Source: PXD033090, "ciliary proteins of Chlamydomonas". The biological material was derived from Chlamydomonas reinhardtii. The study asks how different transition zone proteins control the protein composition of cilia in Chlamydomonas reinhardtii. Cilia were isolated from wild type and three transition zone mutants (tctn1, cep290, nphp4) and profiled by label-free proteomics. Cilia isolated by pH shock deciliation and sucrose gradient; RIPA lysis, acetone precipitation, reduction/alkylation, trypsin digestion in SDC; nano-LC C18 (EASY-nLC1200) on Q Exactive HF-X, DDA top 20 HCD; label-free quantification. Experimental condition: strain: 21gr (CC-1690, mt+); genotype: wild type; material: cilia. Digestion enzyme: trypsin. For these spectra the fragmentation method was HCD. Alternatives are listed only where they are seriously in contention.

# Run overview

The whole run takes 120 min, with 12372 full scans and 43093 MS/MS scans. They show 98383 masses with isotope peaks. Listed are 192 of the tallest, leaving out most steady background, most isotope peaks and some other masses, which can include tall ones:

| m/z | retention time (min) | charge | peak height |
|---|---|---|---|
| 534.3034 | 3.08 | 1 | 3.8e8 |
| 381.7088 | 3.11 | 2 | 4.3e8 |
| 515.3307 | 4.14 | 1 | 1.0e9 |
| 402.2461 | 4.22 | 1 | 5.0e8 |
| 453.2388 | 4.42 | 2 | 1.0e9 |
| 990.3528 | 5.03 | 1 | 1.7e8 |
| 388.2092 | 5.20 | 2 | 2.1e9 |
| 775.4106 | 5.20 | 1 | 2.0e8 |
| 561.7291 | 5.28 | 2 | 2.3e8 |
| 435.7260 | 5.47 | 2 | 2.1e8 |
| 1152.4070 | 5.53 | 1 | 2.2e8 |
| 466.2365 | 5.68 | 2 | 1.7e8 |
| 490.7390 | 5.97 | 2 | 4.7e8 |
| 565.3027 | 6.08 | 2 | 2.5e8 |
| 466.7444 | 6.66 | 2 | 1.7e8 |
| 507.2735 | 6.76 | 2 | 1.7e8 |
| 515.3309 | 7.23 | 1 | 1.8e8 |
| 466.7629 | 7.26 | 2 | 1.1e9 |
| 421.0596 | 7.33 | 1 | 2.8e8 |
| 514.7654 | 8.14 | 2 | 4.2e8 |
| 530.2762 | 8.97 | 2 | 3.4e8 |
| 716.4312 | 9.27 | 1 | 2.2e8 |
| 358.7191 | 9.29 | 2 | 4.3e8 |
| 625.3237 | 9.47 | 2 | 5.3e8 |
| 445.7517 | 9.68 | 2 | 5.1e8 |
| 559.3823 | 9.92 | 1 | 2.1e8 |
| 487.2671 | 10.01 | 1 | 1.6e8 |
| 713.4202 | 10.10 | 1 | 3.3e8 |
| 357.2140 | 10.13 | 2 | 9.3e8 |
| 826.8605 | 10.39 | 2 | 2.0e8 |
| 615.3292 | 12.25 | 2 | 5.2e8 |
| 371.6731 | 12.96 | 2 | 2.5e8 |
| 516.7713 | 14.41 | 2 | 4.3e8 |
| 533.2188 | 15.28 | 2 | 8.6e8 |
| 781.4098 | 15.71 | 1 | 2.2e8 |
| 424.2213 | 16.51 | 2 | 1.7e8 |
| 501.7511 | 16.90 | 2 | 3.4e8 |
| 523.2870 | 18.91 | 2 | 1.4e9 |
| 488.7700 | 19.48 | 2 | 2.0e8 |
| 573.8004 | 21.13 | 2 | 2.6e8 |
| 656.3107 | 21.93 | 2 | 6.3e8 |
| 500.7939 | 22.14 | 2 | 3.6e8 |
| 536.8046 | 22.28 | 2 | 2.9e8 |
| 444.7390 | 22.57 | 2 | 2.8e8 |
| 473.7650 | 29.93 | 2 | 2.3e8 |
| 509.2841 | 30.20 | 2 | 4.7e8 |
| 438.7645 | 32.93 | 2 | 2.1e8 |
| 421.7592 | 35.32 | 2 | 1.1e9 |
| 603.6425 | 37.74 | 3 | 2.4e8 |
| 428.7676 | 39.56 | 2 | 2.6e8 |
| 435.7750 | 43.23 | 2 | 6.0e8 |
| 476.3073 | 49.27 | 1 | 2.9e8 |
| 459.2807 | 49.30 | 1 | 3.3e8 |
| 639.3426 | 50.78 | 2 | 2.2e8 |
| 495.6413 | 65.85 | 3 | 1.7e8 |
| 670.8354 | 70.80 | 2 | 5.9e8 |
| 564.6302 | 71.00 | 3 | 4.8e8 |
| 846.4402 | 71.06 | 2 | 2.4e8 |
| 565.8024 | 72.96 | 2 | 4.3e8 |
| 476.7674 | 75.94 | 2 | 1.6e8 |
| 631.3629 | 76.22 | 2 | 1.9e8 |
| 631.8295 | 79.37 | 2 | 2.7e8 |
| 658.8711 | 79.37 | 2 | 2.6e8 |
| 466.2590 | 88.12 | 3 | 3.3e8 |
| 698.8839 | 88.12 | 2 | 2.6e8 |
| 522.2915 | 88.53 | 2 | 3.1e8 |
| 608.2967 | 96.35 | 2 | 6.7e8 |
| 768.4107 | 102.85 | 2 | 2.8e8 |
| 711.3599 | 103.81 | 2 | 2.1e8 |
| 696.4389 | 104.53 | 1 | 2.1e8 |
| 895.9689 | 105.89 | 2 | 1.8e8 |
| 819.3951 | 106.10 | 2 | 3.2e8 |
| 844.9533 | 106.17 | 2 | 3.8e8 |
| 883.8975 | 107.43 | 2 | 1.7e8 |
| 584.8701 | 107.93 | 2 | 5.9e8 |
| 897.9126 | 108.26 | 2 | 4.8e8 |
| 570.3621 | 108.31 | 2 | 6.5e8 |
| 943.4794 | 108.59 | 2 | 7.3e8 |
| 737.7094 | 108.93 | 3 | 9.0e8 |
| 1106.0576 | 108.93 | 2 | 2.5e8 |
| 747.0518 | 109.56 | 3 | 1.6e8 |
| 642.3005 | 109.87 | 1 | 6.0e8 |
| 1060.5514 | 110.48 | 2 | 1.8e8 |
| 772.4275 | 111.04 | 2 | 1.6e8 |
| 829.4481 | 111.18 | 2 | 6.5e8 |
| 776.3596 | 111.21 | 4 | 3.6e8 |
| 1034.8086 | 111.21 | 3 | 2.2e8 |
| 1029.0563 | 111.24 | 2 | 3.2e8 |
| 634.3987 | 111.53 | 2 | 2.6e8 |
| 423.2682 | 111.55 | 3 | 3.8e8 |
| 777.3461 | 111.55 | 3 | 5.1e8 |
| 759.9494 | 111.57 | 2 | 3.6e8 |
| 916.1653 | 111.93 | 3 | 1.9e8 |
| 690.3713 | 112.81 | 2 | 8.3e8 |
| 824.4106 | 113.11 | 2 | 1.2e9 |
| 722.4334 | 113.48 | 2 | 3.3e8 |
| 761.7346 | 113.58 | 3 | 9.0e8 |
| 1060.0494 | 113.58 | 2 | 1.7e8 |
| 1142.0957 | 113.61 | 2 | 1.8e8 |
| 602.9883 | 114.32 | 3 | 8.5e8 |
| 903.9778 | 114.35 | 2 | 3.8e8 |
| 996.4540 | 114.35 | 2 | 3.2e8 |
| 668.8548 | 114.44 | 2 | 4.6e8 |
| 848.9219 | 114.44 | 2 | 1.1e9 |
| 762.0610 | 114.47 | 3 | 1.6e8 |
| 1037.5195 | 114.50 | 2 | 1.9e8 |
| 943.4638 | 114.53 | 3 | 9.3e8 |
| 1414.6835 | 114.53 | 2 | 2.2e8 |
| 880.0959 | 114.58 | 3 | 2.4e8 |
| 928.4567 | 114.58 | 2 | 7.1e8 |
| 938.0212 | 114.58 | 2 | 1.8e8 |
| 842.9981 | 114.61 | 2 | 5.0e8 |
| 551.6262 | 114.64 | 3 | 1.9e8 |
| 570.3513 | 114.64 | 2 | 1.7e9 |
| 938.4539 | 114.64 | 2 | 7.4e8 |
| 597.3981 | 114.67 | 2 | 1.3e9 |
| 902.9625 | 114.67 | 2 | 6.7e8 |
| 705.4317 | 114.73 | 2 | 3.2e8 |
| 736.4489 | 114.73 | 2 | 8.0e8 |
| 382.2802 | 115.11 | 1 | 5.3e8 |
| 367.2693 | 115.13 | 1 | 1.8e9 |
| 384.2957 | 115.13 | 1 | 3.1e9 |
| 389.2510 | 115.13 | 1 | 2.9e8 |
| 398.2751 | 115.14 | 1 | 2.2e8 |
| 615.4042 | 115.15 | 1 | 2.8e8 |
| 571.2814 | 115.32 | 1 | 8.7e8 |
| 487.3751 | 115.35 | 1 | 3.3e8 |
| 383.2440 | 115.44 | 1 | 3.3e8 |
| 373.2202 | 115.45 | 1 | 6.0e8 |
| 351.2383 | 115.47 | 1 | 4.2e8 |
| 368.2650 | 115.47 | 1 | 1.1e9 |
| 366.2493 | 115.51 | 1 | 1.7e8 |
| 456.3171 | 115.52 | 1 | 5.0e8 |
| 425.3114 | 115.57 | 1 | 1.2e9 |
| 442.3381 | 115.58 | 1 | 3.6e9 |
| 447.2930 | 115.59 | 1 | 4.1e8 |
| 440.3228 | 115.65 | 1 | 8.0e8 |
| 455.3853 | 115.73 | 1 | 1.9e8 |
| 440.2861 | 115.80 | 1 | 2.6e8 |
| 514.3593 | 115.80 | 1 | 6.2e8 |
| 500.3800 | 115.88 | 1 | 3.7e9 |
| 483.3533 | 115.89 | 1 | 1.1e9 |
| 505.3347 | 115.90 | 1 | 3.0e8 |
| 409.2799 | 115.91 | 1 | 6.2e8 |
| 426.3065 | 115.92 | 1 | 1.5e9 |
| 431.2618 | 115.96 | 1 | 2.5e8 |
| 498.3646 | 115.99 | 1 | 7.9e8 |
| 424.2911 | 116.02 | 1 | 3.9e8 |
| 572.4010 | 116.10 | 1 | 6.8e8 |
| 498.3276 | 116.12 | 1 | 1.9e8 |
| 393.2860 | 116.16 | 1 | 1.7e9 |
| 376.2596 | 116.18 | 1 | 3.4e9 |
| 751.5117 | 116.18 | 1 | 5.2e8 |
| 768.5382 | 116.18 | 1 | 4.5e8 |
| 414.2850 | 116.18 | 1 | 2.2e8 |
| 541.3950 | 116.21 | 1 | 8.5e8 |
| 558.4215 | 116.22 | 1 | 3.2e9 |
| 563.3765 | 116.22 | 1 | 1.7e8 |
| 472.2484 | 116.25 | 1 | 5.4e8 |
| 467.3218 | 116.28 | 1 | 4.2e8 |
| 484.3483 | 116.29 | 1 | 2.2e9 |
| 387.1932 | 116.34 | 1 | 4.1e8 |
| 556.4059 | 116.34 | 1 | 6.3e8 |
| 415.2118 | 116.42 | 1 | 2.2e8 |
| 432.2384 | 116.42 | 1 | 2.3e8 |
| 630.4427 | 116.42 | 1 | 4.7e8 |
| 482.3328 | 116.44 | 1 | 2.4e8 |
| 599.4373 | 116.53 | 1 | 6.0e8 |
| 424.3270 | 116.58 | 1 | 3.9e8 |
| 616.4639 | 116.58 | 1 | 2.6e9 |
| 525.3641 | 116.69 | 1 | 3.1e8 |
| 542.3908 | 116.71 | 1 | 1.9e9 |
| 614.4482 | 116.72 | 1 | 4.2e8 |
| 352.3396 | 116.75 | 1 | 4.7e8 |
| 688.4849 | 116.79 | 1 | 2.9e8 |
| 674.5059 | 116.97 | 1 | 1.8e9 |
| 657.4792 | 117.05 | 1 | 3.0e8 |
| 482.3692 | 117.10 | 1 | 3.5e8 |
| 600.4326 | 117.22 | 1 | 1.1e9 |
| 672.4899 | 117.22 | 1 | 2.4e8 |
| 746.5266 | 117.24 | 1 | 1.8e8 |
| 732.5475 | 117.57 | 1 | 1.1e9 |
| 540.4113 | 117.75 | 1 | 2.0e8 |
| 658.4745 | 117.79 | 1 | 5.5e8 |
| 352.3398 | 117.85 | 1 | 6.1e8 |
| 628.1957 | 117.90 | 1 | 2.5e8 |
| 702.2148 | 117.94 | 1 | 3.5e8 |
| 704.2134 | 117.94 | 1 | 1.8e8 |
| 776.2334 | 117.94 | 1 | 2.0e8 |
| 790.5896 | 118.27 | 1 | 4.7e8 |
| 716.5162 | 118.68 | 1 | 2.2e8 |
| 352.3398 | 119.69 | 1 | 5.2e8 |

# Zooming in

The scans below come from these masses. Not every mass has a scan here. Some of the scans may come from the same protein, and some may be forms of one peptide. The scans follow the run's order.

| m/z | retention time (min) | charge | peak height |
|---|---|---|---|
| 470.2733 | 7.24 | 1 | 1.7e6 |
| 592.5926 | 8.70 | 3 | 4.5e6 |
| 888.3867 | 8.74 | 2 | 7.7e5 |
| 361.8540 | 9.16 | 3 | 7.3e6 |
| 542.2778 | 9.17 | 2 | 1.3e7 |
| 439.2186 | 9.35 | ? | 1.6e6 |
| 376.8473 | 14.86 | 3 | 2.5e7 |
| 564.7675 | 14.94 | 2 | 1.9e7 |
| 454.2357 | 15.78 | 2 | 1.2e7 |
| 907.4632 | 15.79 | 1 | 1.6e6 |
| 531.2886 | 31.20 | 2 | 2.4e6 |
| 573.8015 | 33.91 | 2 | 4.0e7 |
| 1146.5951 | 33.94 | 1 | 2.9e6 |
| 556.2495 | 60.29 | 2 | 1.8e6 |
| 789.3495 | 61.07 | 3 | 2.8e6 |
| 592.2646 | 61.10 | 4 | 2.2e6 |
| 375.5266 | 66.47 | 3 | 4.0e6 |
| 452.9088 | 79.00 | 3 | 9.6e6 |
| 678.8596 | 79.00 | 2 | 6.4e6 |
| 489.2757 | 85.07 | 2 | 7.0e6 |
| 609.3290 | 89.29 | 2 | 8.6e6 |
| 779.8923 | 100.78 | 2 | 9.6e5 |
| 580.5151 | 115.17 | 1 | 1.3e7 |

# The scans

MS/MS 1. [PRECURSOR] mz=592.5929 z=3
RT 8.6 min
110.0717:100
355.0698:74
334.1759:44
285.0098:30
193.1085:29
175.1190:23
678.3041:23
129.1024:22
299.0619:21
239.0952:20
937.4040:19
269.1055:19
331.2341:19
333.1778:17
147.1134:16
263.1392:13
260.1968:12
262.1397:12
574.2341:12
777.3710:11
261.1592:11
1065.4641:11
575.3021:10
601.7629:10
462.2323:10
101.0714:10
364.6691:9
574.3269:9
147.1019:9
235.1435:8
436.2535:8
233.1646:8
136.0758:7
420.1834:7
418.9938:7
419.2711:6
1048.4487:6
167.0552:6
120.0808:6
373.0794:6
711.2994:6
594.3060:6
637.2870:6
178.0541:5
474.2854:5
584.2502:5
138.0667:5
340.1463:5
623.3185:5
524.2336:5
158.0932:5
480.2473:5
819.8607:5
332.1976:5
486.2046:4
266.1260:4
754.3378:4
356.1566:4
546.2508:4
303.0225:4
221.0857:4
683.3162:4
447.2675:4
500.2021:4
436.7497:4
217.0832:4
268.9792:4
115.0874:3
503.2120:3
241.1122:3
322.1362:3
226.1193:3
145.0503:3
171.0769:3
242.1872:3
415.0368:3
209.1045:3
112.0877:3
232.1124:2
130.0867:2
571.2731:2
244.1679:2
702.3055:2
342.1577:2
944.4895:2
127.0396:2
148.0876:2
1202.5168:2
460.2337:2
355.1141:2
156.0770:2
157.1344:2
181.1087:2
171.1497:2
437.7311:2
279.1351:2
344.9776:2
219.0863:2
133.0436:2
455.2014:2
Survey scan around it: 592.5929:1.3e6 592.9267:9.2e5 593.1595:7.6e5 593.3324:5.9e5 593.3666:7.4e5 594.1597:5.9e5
Peak labels: Imm-H 110.0717, y1 175.1190, y6 678.3041, y8 937.4040, b2 269.1055, b5 574.2341, y7 777.3710, y9 1065.4641, y10(2+) 601.7629, y4 462.2323, Imm-Q 101.0714, Imm-Y 136.0758, b7(2+) 420.1834, y9-NH3 1048.4487, b6 711.2994, y11(2+) 637.2870, b10-H2O(2+) 584.2502, b3 340.1463, y9-H2O(2+) 524.2336, y1-NH3 158.0932, y14(2+) 819.8607, y13(2+) 754.3378, b6(2+) 356.1566, a5 546.2508, b8(2+) 500.2021, b4 503.2120, a2 241.1122, b3-H2O 322.1362, Imm-R-NH3 112.0877, y10 1202.5168, Imm-C(cam) 133.0436
Peptide matches:
1) HMAYAHQC(cam)VSEASER, 0.99

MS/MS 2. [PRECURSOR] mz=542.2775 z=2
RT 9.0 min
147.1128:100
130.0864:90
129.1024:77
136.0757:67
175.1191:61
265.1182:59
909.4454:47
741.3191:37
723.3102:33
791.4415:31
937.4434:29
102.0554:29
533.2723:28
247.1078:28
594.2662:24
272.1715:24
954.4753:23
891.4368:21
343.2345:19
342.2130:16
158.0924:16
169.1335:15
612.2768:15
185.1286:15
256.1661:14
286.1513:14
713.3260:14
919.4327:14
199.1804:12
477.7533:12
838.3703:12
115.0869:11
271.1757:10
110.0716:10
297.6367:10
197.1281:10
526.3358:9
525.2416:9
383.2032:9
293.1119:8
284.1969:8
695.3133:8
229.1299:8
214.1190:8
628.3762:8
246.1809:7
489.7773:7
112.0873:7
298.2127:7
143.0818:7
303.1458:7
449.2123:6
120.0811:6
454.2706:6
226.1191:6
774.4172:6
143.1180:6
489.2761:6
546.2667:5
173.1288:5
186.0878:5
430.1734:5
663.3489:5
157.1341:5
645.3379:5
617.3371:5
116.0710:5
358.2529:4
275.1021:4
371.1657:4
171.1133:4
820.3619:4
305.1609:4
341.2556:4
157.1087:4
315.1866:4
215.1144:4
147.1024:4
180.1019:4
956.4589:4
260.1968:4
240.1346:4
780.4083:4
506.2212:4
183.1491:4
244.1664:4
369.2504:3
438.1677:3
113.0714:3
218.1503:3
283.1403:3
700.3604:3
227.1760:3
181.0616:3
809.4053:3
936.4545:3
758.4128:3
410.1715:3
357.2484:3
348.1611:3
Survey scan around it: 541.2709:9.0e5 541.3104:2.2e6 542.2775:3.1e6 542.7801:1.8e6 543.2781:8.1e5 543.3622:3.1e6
Peak labels: y1 147.1128, y1-NH3 130.0864, y1-H2O 129.1024, Imm-Y 136.0757, a2 265.1182, a7 909.4454, b5 741.3191, b5-H2O 723.3102, y6 791.4415, b7 937.4434, a1 102.0554, prec-H2O(2+) 533.2723, b4-H2O 594.2662, y3 343.2345, internal PV-CO 169.1335, b4 612.2768, internal RE 286.1513, a5 713.3260, b7-H2O 919.4327, y7(2+) 477.7533, b6 838.3703, b4-H2O(2+) 297.6367, internal PV 197.1281, internal REP 383.2032, b2 293.1119, y5 628.3762, y2 246.1809, Imm-R-NH3 112.0873, internal YRE 449.2123, y4-H2O 454.2706, y6-NH3 774.4172, internal YREP 546.2667, b2-H2O 275.1021, b5(2+) 371.1657, b6-H2O 820.3619, b3-H2O 438.1677
Peptide matches:
1) EYYREPVK, 0.99

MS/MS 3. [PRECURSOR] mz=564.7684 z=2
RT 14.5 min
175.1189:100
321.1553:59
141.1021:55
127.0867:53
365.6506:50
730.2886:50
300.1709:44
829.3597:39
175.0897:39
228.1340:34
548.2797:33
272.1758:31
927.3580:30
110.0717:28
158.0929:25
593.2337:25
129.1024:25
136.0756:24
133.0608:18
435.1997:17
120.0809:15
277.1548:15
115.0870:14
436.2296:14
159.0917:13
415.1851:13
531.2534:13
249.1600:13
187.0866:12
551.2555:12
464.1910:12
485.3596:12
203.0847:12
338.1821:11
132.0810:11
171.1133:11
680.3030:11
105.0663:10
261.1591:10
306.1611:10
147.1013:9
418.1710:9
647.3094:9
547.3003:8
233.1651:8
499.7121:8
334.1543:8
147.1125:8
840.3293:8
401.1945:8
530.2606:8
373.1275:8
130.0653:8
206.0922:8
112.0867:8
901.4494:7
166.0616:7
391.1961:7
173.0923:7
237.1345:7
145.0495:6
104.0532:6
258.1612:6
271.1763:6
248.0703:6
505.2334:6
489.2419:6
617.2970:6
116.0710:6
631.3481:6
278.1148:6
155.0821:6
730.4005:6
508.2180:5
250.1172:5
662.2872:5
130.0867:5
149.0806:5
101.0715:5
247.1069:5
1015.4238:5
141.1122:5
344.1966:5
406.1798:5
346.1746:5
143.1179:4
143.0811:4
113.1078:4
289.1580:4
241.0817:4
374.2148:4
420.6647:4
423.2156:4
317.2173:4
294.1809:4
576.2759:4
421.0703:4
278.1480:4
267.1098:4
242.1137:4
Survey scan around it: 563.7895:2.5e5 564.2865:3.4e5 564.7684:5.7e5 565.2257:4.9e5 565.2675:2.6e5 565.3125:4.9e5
Peak labels: y1 175.1189, y5(2+) 365.6506, y5 730.2886, b2 300.1709, y6 829.3597, a2 272.1758, Imm-H 110.0717, y1-NH3 158.0929, y4 593.2337, Imm-W 159.0917, y6(2+) 415.1851, y3 464.1910, y7-NH3(2+) 499.7121, Imm-R-NH3 112.0867, y7(2+) 508.2180, y7 1015.4238, y6-H2O(2+) 406.1798, internal WVH 423.2156
Peptide matches:
1) LWVHEC(cam)ER, 0.99

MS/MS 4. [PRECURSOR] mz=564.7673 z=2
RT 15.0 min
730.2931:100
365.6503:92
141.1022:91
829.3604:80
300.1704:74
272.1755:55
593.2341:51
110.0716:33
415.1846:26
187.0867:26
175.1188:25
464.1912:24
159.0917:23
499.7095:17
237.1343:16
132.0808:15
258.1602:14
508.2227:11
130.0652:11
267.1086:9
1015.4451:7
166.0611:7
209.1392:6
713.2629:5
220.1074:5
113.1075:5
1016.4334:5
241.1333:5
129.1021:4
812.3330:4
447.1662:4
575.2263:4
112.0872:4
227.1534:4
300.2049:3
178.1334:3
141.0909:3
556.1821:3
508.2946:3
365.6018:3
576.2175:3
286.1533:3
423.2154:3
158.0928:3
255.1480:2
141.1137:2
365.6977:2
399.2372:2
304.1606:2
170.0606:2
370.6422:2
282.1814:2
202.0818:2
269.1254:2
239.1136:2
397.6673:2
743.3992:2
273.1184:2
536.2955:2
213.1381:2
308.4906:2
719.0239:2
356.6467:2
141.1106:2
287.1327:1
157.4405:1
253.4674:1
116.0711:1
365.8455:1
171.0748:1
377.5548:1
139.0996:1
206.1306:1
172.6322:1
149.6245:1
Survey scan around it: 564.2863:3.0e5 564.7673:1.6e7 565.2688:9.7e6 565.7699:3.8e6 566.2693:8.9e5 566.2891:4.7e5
Same precursor as scan 3. Shared peaks include scan 3's y3, y4, y5, y5(2+), y6, y6(2+), y7 and y7(2+).
Peak labels: y5 730.2931, y5(2+) 365.6503, y6 829.3604, b2 300.1704, a2 272.1755, y4 593.2341, Imm-H 110.0716, y6(2+) 415.1846, y1 175.1188, y3 464.1912, Imm-W 159.0917, y7-NH3(2+) 499.7095, internal VH 237.1343, y7(2+) 508.2227, internal HE 267.1086, y7 1015.4451, internal VH-CO 209.1392, y5-NH3 713.2629, y6-NH3 812.3330, y3-NH3 447.1662, y4-H2O 575.2263, Imm-R-NH3 112.0872, internal HEC(cam)E 556.1821, y2-H2O 286.1533, internal WVH 423.2154, y1-NH3 158.0928, b3 399.2372, y2 304.1606, internal HE-CO 239.1136, b4 536.2955, y5-H2O(2+) 356.6467, y2-NH3 287.1327
Peptide matches:
1) LWVHEC(cam)ER, 0.99

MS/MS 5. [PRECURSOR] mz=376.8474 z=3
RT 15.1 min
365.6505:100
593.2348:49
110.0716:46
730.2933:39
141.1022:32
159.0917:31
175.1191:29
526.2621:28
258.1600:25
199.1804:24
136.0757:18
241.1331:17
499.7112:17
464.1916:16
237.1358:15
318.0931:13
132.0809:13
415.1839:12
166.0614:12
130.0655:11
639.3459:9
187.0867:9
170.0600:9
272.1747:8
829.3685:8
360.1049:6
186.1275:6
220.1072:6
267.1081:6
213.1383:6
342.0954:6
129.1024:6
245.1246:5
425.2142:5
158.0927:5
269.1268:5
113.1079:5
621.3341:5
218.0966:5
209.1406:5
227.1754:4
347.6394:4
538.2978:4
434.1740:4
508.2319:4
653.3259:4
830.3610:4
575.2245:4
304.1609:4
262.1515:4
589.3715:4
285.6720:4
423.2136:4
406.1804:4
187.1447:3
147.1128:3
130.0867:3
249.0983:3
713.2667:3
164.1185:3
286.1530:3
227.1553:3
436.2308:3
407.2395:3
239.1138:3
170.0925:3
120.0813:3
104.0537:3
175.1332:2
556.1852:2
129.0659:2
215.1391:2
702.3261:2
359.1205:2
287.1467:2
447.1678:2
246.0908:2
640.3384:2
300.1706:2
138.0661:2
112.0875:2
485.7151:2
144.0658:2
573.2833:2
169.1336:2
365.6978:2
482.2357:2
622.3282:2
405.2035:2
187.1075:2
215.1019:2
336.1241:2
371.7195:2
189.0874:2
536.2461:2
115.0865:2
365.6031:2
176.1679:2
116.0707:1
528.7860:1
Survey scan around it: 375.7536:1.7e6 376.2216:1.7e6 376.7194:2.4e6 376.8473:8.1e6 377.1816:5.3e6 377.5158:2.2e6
Same neutral mass as scan 4, at another charge and at about the same time. Recurring here: scan 4's y1, y2, y3, y4, y5, y5(2+), y6 and y6(2+).
Peak labels: y5(2+) 365.6505, y4 593.2348, Imm-H 110.0716, y5 730.2933, Imm-W 159.0917, y1 175.1191, y7-NH3(2+) 499.7112, y3 464.1916, internal VH 237.1358, y6(2+) 415.1839, a2 272.1747, y6 829.3685, internal HE 267.1081, y1-NH3 158.0927, internal VH-CO 209.1406, y4-H2O 575.2245, y2 304.1609, internal WVH 423.2136, y6-H2O(2+) 406.1804, internal HE-H2O 249.0983, y5-NH3 713.2667, y2-H2O 286.1530, internal HE-CO 239.1138, internal HEC(cam)E 556.1852, y3-NH3 447.1678, b2 300.1706, Imm-R-NH3 112.0875
Peptide matches:
1) LWVHEC(cam)ER, 0.99

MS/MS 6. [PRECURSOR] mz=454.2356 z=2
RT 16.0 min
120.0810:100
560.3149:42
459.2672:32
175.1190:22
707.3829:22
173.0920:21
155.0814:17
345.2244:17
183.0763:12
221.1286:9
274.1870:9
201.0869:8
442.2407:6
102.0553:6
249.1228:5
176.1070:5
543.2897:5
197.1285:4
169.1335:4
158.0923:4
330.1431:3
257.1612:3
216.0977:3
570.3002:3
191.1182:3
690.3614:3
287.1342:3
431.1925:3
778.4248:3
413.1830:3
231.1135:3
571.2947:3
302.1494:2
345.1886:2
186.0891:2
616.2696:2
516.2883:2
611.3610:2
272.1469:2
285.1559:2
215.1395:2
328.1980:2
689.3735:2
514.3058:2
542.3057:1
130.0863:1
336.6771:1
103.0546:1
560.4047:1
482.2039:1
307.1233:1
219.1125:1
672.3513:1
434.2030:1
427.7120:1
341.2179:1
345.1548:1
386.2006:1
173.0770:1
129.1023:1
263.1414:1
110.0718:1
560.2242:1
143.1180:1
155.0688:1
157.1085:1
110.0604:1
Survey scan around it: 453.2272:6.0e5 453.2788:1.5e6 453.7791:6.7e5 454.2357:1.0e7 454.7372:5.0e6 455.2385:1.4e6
Peak labels: Imm-F 120.0810, y5 560.3149, y4 459.2672, y1 175.1190, y6 707.3829, a2 173.0920, y3 345.2244, b2-H2O 183.0763, internal FT-CO 221.1286, y2 274.1870, b2 201.0869, y4-NH3 442.2407, a1 102.0553, internal FT 249.1228, y5-NH3 543.2897, y1-NH3 158.0923, b3-H2O 330.1431, y2-NH3 257.1612, internal TN 216.0977, internal AF-CO 191.1182, y6-NH3 690.3614, internal TNA 287.1342, b4-H2O 431.1925, y7 778.4248, internal FT-H2O 231.1135, y6-H2O(2+) 345.1886, internal NA 186.0891, b6-H2O 616.2696, y5-NH3(2+) 272.1469, internal NAV 285.1559, y3-NH3 328.1980, y6-H2O 689.3735, y5-H2O 542.3057, internal AF 219.1125, internal AFTN 434.2030, internal TNAV 386.2006, y1-H2O 157.1085
Peptide matches:
1) EAFTNAVR, 0.99

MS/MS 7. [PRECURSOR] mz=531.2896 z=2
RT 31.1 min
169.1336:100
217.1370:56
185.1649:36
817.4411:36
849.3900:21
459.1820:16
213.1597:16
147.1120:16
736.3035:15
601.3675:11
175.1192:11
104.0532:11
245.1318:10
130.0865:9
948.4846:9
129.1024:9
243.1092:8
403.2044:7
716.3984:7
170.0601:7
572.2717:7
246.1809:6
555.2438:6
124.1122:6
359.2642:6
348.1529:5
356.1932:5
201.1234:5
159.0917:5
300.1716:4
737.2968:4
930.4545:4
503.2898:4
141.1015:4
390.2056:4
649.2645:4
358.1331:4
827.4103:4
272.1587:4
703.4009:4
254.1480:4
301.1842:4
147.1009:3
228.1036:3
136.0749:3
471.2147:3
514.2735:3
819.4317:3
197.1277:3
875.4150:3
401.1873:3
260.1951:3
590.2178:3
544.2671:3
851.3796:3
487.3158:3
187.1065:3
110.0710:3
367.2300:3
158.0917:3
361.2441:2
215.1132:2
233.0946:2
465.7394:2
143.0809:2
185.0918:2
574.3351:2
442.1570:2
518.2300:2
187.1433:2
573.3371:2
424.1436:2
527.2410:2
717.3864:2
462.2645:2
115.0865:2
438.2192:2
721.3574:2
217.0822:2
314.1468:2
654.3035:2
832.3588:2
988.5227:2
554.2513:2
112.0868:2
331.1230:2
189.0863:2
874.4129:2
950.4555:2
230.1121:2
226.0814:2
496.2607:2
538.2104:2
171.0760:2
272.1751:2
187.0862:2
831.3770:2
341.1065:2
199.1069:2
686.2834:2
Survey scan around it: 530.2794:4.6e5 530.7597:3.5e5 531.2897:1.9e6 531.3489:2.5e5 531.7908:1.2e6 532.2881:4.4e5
Peak labels: a2 217.1370, y7 817.4411, internal TDNQ 459.1820, y1 147.1120, y5 601.3675, Imm-M 104.0532, b2 245.1318, y1-NH3 130.0865, y8 948.4846, y1-H2O 129.1024, y6 716.3984, y2 246.1809, y3 359.2642, internal NQI 356.1932, y8-H2O 930.4545, internal DNQ 358.1331, y5(2+) 301.1842, y4 487.3158, y8-H2O(2+) 465.7394, internal TDN 331.1230, b6-NH3 686.2834
Peptide matches:
1) LMTDNQIVK, 0.99

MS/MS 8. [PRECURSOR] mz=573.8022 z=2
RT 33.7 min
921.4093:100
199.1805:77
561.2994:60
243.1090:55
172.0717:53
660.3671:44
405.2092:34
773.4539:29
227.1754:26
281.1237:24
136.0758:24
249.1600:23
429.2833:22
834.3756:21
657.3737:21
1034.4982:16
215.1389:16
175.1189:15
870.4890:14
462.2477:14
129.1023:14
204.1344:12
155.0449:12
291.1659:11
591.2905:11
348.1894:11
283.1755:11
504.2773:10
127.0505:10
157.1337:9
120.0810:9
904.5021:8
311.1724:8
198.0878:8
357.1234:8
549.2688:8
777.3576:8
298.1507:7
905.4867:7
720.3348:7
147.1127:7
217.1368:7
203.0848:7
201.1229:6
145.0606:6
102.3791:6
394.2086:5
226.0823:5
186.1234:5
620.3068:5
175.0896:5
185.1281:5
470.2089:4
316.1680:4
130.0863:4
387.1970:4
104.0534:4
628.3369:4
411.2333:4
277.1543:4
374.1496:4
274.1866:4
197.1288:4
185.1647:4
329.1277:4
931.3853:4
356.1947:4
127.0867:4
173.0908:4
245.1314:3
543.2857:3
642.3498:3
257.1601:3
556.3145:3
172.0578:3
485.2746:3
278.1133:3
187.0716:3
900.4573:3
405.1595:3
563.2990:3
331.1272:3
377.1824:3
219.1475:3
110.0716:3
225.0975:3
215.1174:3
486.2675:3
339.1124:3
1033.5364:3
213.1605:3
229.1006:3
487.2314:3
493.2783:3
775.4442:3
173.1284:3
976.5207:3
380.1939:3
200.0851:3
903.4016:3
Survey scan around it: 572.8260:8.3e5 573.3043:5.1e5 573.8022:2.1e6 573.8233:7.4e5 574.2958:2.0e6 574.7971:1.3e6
Peak labels: y7 561.2994, b3 243.1090, b2 172.0717, y8 660.3671, y5 405.2092, y9 773.4539, y1-H2O 129.1023, y2 204.1344, b2-NH3 155.0449, y3 291.1659, y4 348.1894, y6 504.2773, b4-NH3 357.1234, y1 147.1127, b3-NH3 226.0823, y2-H2O 186.1234, b5-NH3 470.2089, internal AML 316.1680, y1-NH3 130.0863, y5-H2O 387.1970, Imm-M 104.0534, b4 374.1496, y7-H2O 543.2857, b3-H2O 225.0975, y6-H2O 486.2675, b5 487.2314
Peptide matches:
1) GNAMLVGVGGSGK, 0.99
Probably mixed in: ILSGGEEGMVR [z=2] - y1 175.1189, b2 227.1754, y2 274.1866, y4 462.2477, y5 591.2905, y6 720.3348, y7 777.3576, y8 834.3756, y9 921.4093, y10 1034.4982

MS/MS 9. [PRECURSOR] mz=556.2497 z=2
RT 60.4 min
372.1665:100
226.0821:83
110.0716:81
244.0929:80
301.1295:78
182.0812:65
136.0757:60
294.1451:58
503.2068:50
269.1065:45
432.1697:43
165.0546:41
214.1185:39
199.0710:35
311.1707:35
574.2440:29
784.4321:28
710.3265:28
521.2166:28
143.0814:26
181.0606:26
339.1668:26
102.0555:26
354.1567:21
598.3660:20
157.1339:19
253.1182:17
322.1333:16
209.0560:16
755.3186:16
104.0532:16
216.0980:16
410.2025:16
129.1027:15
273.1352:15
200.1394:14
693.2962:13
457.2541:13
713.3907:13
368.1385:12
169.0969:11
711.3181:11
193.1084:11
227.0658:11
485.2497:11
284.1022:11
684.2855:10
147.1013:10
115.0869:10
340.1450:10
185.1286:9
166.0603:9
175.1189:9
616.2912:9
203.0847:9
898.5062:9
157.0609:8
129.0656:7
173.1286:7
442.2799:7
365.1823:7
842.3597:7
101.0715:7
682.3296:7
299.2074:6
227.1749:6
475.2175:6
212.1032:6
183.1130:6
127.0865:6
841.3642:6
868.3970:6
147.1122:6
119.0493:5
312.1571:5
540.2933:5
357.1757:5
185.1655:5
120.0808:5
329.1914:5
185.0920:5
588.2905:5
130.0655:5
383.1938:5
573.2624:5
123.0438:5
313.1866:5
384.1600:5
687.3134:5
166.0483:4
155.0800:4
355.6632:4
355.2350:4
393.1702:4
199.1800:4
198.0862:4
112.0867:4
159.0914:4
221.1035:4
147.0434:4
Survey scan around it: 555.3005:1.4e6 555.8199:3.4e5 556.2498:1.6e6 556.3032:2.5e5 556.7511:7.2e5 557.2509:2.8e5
Peak labels: internal AYH 372.1665, b2-H2O 226.0821, Imm-H 110.0716, b2 244.0929, y1 182.0812, Imm-Y 136.0757, y4-H2O 503.2068, internal YHM 432.1697, b5-NH3 574.2440, b6-H2O 710.3265, y4 521.2166, b3-H2O 339.1668, a1 102.0555, y2 253.1182, y6 755.3186, Imm-M 104.0532, a2 216.0980, b4-H2O 410.2025, b6-NH3 711.3181, b2-NH3 227.0658, internal IAYH 485.2497, y5 684.2855, b3-NH3 340.1450, b7-NH3 842.3597, b7-H2O 841.3642, y7 868.3970, b3 357.1757, b5-H2O 573.2624, y3 384.1600, b6-H2O(2+) 355.6632
Peptide matches:
1) ENIAYHMAY, 0.99

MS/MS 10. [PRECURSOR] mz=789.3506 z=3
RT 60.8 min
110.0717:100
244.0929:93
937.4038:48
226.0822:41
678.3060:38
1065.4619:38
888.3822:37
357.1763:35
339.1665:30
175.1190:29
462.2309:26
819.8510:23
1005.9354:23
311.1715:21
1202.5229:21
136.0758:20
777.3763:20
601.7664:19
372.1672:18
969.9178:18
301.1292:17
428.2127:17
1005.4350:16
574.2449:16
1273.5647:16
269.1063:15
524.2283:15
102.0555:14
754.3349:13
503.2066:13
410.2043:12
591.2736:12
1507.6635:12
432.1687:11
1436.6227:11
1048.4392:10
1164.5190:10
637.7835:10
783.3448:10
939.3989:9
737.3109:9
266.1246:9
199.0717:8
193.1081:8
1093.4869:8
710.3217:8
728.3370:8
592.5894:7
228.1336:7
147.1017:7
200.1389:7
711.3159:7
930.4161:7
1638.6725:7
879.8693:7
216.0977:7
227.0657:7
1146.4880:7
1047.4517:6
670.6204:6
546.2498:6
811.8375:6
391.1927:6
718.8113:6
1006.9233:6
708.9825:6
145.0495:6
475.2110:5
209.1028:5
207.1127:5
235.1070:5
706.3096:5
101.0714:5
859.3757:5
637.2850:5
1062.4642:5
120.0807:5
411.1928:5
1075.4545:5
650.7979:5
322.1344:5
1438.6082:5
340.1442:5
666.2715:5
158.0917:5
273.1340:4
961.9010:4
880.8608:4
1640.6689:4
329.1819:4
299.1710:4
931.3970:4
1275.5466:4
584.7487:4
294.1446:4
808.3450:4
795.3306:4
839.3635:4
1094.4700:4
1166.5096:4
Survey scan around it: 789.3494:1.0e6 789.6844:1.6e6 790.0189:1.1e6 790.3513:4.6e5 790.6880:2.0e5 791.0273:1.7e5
Relative to scan 1, the neutral mass is about 590.27 Da heavier. Shared peaks include scan 1's y7, y8, y9, y10, y10(2+), y11(2+), y13(2+) and y14(2+). Shifted by that mass, divided by the ion's charge: that scan's b2 to 859.3757 (b7 here), b3 to 930.4161 (b8 here), b4 to 1093.4869 (b9 here), b5 to 1164.5190 (b10 here), b8(2+) to 795.3306 (b13(2+) here).
Peak labels: Imm-H 110.0717, b2 244.0929, y8 937.4038, b2-H2O 226.0822, y6 678.3060, y9 1065.4619, b15(2+) 888.3822, b3 357.1763, b3-H2O 339.1665, y1 175.1190, y4 462.2309, y14(2+) 819.8510, y17(2+)+i 1005.9354, y10 1202.5229, Imm-Y 136.0758, y7 777.3763, y10(2+) 601.7664, internal AYH 372.1672, y16(2+) 969.9178, internal YH 301.1292, b4 428.2127, y17(2+) 1005.4350, b5-NH3 574.2449, y11 1273.5647, internal HM 269.1063, y9-H2O(2+) 524.2283, a1 102.0555, y13(2+) 754.3349, internal AYHM 503.2066, b4-H2O 410.2043, b5 591.2736, y13 1507.6635, internal YHM 432.1687, y12 1436.6227, y9-NH3 1048.4392, b10 1164.5190, prec-H2O(3+) 783.3448, internal HQ 266.1246, b9 1093.4869, b6-H2O 710.3217, b6 728.3370, internal NI 228.1336, internal NI-CO 200.1389, b6-NH3 711.3159, b8 930.4161, b15-NH3(2+) 879.8693, a2 216.0977, b2-NH3 227.0657, b10-H2O 1146.4880, y9-H2O 1047.4517, y17(3+) 670.6204, y3 391.1927, y12(2+) 718.8113, internal AH 209.1028, internal AY-CO 207.1127, internal AY 235.1070, b12-H2O(2+) 706.3096, Imm-Q 101.0714, b7 859.3757, y11(2+) 637.2850, b4-NH3 411.1928, b9-H2O 1075.4545, internal HMA 340.1442, y1-NH3 158.0917, internal YH-CO 273.1340, a3 329.1819, internal NIA 299.1710, b13(2+) 795.3306
Peptide matches:
1) ENIAYHMAYAHQC(cam)VSEASER, 0.99

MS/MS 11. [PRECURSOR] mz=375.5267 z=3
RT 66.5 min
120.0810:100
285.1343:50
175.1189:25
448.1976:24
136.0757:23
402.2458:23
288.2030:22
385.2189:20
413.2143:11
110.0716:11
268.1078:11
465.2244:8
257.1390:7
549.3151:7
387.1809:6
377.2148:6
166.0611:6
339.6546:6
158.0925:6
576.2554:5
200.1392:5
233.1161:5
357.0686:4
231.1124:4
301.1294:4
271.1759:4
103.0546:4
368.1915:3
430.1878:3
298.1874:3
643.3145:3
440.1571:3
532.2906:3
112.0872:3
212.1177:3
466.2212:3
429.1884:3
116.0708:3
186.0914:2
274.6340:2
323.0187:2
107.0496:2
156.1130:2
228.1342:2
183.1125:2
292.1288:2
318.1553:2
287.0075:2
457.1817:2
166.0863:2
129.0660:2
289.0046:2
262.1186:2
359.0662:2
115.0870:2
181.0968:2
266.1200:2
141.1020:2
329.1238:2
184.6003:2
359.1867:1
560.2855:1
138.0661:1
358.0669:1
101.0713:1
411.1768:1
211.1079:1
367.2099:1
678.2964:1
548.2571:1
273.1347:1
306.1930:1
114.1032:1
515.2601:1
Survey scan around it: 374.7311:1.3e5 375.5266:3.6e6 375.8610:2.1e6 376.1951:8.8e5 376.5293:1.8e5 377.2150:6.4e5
Peak labels: Imm-F 120.0810, b2 285.1343, y1 175.1189, b3 448.1976, Imm-Y 136.0757, y3 402.2458, y2 288.2030, y3-NH3 385.2189, Imm-H 110.0716, a2 257.1390, y4 549.3151, y1-NH3 158.0925, b4 576.2554, internal NL-CO 200.1392, internal HY 301.1294, y2-NH3 271.1759, b3-H2O 430.1878, y4-NH3 532.2906, Imm-R-NH3 112.0872, internal HYQ 429.1884, internal NL 228.1342, internal YQ 292.1288, internal FN 262.1186, Imm-Q 101.0713, a4 548.2571, internal HY-CO 273.1347
Peptide matches:
1) FHYQFNLR, 0.99

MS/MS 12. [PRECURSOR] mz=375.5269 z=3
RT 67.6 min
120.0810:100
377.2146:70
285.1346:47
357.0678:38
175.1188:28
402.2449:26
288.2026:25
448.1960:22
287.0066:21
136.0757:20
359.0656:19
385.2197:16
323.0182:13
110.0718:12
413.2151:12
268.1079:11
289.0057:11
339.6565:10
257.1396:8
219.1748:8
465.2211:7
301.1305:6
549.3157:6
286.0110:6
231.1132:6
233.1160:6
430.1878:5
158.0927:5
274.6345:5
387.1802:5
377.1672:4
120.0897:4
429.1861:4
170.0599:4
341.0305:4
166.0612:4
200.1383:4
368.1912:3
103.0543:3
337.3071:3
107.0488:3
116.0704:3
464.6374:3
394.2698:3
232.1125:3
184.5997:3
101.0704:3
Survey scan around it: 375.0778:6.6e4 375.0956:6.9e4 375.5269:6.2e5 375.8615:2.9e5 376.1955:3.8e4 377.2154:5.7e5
The same precursor as scan 11. Recurring here: scan 11's b2, b3, y1, y2, y3 and y4.
Peak labels: Imm-F 120.0810, b2 285.1346, y1 175.1188, y3 402.2449, y2 288.2026, b3 448.1960, Imm-Y 136.0757, y3-NH3 385.2197, Imm-H 110.0718, a2 257.1396, internal HY 301.1305, y4 549.3157, b3-H2O 430.1878, y1-NH3 158.0927, internal HYQ 429.1861, Imm-Q 101.0704
Peptide matches:
1) FHYQFNLR, 0.99

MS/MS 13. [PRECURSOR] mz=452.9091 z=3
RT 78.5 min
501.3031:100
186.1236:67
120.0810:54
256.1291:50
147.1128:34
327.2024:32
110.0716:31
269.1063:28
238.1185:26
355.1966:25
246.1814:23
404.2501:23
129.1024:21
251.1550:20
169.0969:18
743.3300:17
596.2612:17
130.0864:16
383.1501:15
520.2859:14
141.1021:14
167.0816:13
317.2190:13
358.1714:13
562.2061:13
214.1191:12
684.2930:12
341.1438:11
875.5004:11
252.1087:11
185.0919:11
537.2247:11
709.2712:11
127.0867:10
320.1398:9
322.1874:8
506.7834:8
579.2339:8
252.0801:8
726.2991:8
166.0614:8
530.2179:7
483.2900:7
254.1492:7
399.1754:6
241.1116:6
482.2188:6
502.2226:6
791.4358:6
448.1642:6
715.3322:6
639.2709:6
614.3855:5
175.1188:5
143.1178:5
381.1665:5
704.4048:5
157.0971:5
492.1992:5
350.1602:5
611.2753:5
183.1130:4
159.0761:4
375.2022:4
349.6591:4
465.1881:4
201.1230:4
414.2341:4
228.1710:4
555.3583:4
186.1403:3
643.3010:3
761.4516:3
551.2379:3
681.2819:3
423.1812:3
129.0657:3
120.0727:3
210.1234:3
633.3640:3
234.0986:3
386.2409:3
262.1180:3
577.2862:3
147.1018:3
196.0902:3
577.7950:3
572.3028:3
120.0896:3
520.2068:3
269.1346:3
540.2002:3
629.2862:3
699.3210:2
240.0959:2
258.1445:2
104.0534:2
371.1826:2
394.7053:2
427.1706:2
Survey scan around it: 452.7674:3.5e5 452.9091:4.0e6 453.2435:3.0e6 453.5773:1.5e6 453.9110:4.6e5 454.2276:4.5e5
Peak labels: y5 501.3031, a2 186.1236, Imm-F 120.0810, internal PSA 256.1291, y1 147.1128, Imm-H 110.0716, internal MH 269.1063, internal PSA-H2O 238.1185, internal PSAV 355.1966, y2 246.1814, y4 404.2501, y1-H2O 129.1024, y5(2+) 251.1550, b6 743.3300, b5 596.2612, y1-NH3 130.0864, internal MHN 383.1501, internal PS-H2O 167.0816, y3 317.2190, b2 214.1191, y8 875.5004, internal HN 252.1087, internal PS 185.0919, y9(2+) 506.7834, b5-NH3 579.2339, b6-NH3 726.2991, internal MHNF 530.2179, y5-H2O 483.2900, internal HNF 399.1754, internal MH-CO 241.1116, b4 482.2188, a6 715.3322, y6 614.3855, internal PS-CO 157.0971, internal SA 159.0761, internal NFL 375.2022, b4-NH3 465.1881, y2-H2O 228.1710, y7 761.4516, y4-H2O 386.2409, internal NF 262.1180, y10(2+) 572.3028, internal SAV 258.1445, Imm-M 104.0534
Peptide matches:
1) NVMHNFLPSAVK, 0.99

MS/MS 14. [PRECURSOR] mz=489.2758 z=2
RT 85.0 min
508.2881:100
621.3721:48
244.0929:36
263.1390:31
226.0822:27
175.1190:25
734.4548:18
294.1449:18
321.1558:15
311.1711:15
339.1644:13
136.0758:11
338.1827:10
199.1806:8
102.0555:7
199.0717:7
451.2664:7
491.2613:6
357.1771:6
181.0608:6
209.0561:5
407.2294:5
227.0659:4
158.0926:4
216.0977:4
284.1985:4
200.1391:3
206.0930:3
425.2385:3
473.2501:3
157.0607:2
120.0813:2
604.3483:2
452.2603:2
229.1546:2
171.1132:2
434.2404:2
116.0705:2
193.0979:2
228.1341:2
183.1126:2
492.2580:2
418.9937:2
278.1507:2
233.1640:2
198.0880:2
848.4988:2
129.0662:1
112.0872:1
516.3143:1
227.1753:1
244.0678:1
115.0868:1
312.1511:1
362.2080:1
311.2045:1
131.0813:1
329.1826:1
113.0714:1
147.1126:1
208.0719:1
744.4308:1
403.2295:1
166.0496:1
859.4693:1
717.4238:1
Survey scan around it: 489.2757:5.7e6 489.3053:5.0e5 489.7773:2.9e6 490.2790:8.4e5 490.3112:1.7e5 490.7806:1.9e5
Peak labels: y4 508.2881, y5 621.3721, b2 244.0929, b2-H2O 226.0822, y1 175.1190, y6 734.4548, y2-NH3 321.1558, b3-H2O 339.1644, Imm-Y 136.0758, y2 338.1827, internal LL-CO 199.1806, a1 102.0555, y3 451.2664, y4-NH3 491.2613, b3 357.1771, b2-NH3 227.0659, y1-NH3 158.0926, a2 216.0977, internal LLG 284.1985, internal NL-CO 200.1391, y5-NH3 604.3483, internal LG 171.1132, y3-NH3 434.2404, internal NL 228.1341, y7 848.4988, Imm-R-NH3 112.0872, internal LL 227.1753, a3 329.1826, y6-NH3 717.4238
Peptide matches:
1) ENLLGLYR, 0.99

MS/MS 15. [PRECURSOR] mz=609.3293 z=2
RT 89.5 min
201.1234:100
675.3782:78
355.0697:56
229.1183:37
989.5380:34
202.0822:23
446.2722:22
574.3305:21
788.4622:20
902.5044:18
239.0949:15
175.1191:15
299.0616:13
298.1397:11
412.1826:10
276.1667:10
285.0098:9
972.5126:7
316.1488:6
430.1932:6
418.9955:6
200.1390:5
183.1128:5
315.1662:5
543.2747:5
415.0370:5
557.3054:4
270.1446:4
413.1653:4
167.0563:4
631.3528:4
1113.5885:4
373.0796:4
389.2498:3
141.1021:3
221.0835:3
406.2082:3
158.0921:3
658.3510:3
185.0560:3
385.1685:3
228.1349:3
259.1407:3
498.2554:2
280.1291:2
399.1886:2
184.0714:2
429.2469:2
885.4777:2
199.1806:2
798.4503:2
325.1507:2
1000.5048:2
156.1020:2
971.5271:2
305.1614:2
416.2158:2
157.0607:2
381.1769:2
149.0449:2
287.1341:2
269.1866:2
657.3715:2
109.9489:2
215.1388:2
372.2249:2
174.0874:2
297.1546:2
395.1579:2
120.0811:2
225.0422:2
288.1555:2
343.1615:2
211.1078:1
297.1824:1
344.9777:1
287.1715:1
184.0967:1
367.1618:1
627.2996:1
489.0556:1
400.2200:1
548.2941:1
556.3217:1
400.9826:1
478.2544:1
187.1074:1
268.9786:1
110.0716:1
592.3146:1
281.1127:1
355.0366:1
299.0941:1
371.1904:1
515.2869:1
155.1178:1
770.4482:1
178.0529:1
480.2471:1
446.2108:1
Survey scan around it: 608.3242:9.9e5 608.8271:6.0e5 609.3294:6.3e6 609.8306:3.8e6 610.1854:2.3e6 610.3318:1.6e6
Peak labels: a2 201.1234, y6 675.3782, b2 229.1183, y9 989.5380, internal SN 202.0822, y4 446.2722, y5 574.3305, y7 788.4622, y8 902.5044, y1 175.1191, b3-H2O 298.1397, b4-H2O 412.1826, y2 276.1667, y9-NH3 972.5126, b3 316.1488, b4 430.1932, internal NI-CO 200.1390, internal LSN 315.1662, b5 543.2747, y5-NH3 557.3054, b4-NH3 413.1653, y3 389.2498, y1-NH3 158.0921, y6-NH3 658.3510, internal NI 228.1349, y2-NH3 259.1407, internal SN-H2O 184.0714, y4-NH3 429.2469, y8-NH3 885.4777, y9-H2O 971.5271, internal SNIT 416.2158, internal TQG 287.1341, y6-H2O 657.3715, internal IT 215.1388, y3-NH3 372.2249, internal SN-CO 174.0874, internal LSN-H2O 297.1546, a3 288.1555, b2-H2O 211.1078, b6-NH3 627.2996, internal ITQG 400.2200, y5-H2O 556.3217, y7-H2O 770.4482
Peptide matches:
1) DLSNITQGLTR, 0.99

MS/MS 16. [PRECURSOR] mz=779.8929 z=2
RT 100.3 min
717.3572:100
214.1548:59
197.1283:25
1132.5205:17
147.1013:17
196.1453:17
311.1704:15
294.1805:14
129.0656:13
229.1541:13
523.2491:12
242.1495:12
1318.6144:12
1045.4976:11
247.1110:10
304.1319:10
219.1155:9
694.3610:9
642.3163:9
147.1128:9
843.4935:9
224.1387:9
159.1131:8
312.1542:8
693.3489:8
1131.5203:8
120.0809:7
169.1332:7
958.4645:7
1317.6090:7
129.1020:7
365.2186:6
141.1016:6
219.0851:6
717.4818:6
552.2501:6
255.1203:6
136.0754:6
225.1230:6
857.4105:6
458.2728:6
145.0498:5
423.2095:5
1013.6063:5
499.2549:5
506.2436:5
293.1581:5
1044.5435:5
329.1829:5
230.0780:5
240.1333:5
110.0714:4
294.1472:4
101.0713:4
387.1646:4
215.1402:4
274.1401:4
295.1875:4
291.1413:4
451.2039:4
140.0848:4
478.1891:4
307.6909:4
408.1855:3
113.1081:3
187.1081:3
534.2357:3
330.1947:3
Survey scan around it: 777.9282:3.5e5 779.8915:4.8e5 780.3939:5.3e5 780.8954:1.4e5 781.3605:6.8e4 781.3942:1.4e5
Peak labels: a2 214.1548, b3-H2O 311.1704, y2 294.1805, y4 523.2491, b2 242.1495, y1 147.1128, b2-H2O 224.1387, b3-NH3 312.1542, y6 693.3489, y10 1131.5203, Imm-F 120.0809, y12 1317.6090, y1-H2O 129.1020, Imm-Y 136.0754, b2-NH3 225.1230, b3 329.1829, a1 101.0713, internal SVS 274.1401
Peptide matches:
1) QISVSSTYGINDFK, 0.99

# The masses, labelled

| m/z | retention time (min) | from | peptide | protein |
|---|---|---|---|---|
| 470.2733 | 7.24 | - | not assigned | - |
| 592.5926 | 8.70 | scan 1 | HMAYAHQC(cam)VSEASER | ODA4 |
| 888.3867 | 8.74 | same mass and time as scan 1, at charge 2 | HMAYAHQC(cam)VSEASER | ODA4 |
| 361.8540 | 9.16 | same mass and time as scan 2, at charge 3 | EYYREPVK | ODA4 |
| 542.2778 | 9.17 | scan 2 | EYYREPVK | ODA4 |
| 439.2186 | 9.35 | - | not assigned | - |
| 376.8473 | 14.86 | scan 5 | LWVHEC(cam)ER | ODA4 |
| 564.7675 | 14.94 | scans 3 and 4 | LWVHEC(cam)ER | ODA4 |
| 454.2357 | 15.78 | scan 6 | EAFTNAVR | ODA4 |
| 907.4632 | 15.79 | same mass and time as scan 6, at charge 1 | EAFTNAVR | ODA4 |
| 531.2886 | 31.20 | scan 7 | LMTDNQIVK | ODA4 |
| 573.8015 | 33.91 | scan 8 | GNAMLVGVGGSGK | ODA4 |
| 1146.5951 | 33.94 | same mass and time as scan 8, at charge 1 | GNAMLVGVGGSGK | ODA4 |
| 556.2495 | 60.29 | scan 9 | ENIAYHMAY | ODA4 |
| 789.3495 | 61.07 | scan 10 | ENIAYHMAYAHQC(cam)VSEASER | ODA4 |
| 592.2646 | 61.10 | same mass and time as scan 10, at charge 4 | ENIAYHMAYAHQC(cam)VSEASER | ODA4 |
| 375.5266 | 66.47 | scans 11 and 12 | FHYQFNLR | ODA4 |
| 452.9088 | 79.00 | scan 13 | NVMHNFLPSAVK | ODA4 |
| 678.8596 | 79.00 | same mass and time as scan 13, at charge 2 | NVMHNFLPSAVK | ODA4 |
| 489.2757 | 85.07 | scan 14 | ENLLGLYR | ODA4 |
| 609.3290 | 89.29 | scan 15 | DLSNITQGLTR | ODA4 |
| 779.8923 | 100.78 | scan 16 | QISVSSTYGINDFK | ODA4 |
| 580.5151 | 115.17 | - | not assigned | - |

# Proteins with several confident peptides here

- Scans 1, 2, 3, 4, 5, 6, 7, 8, 9, 10, 11, 12, 13, 14, 15 and 16: 13 peptides of Dynein beta chain, flagellar outer arm (ODA4, Q39565). These scans cover residues 2711-2741, 2745-2752, 2756-2763, 2873-2885, 2902-2923, 2935-2943, 2969-2976 and 3063-3082 of its 4568 residues.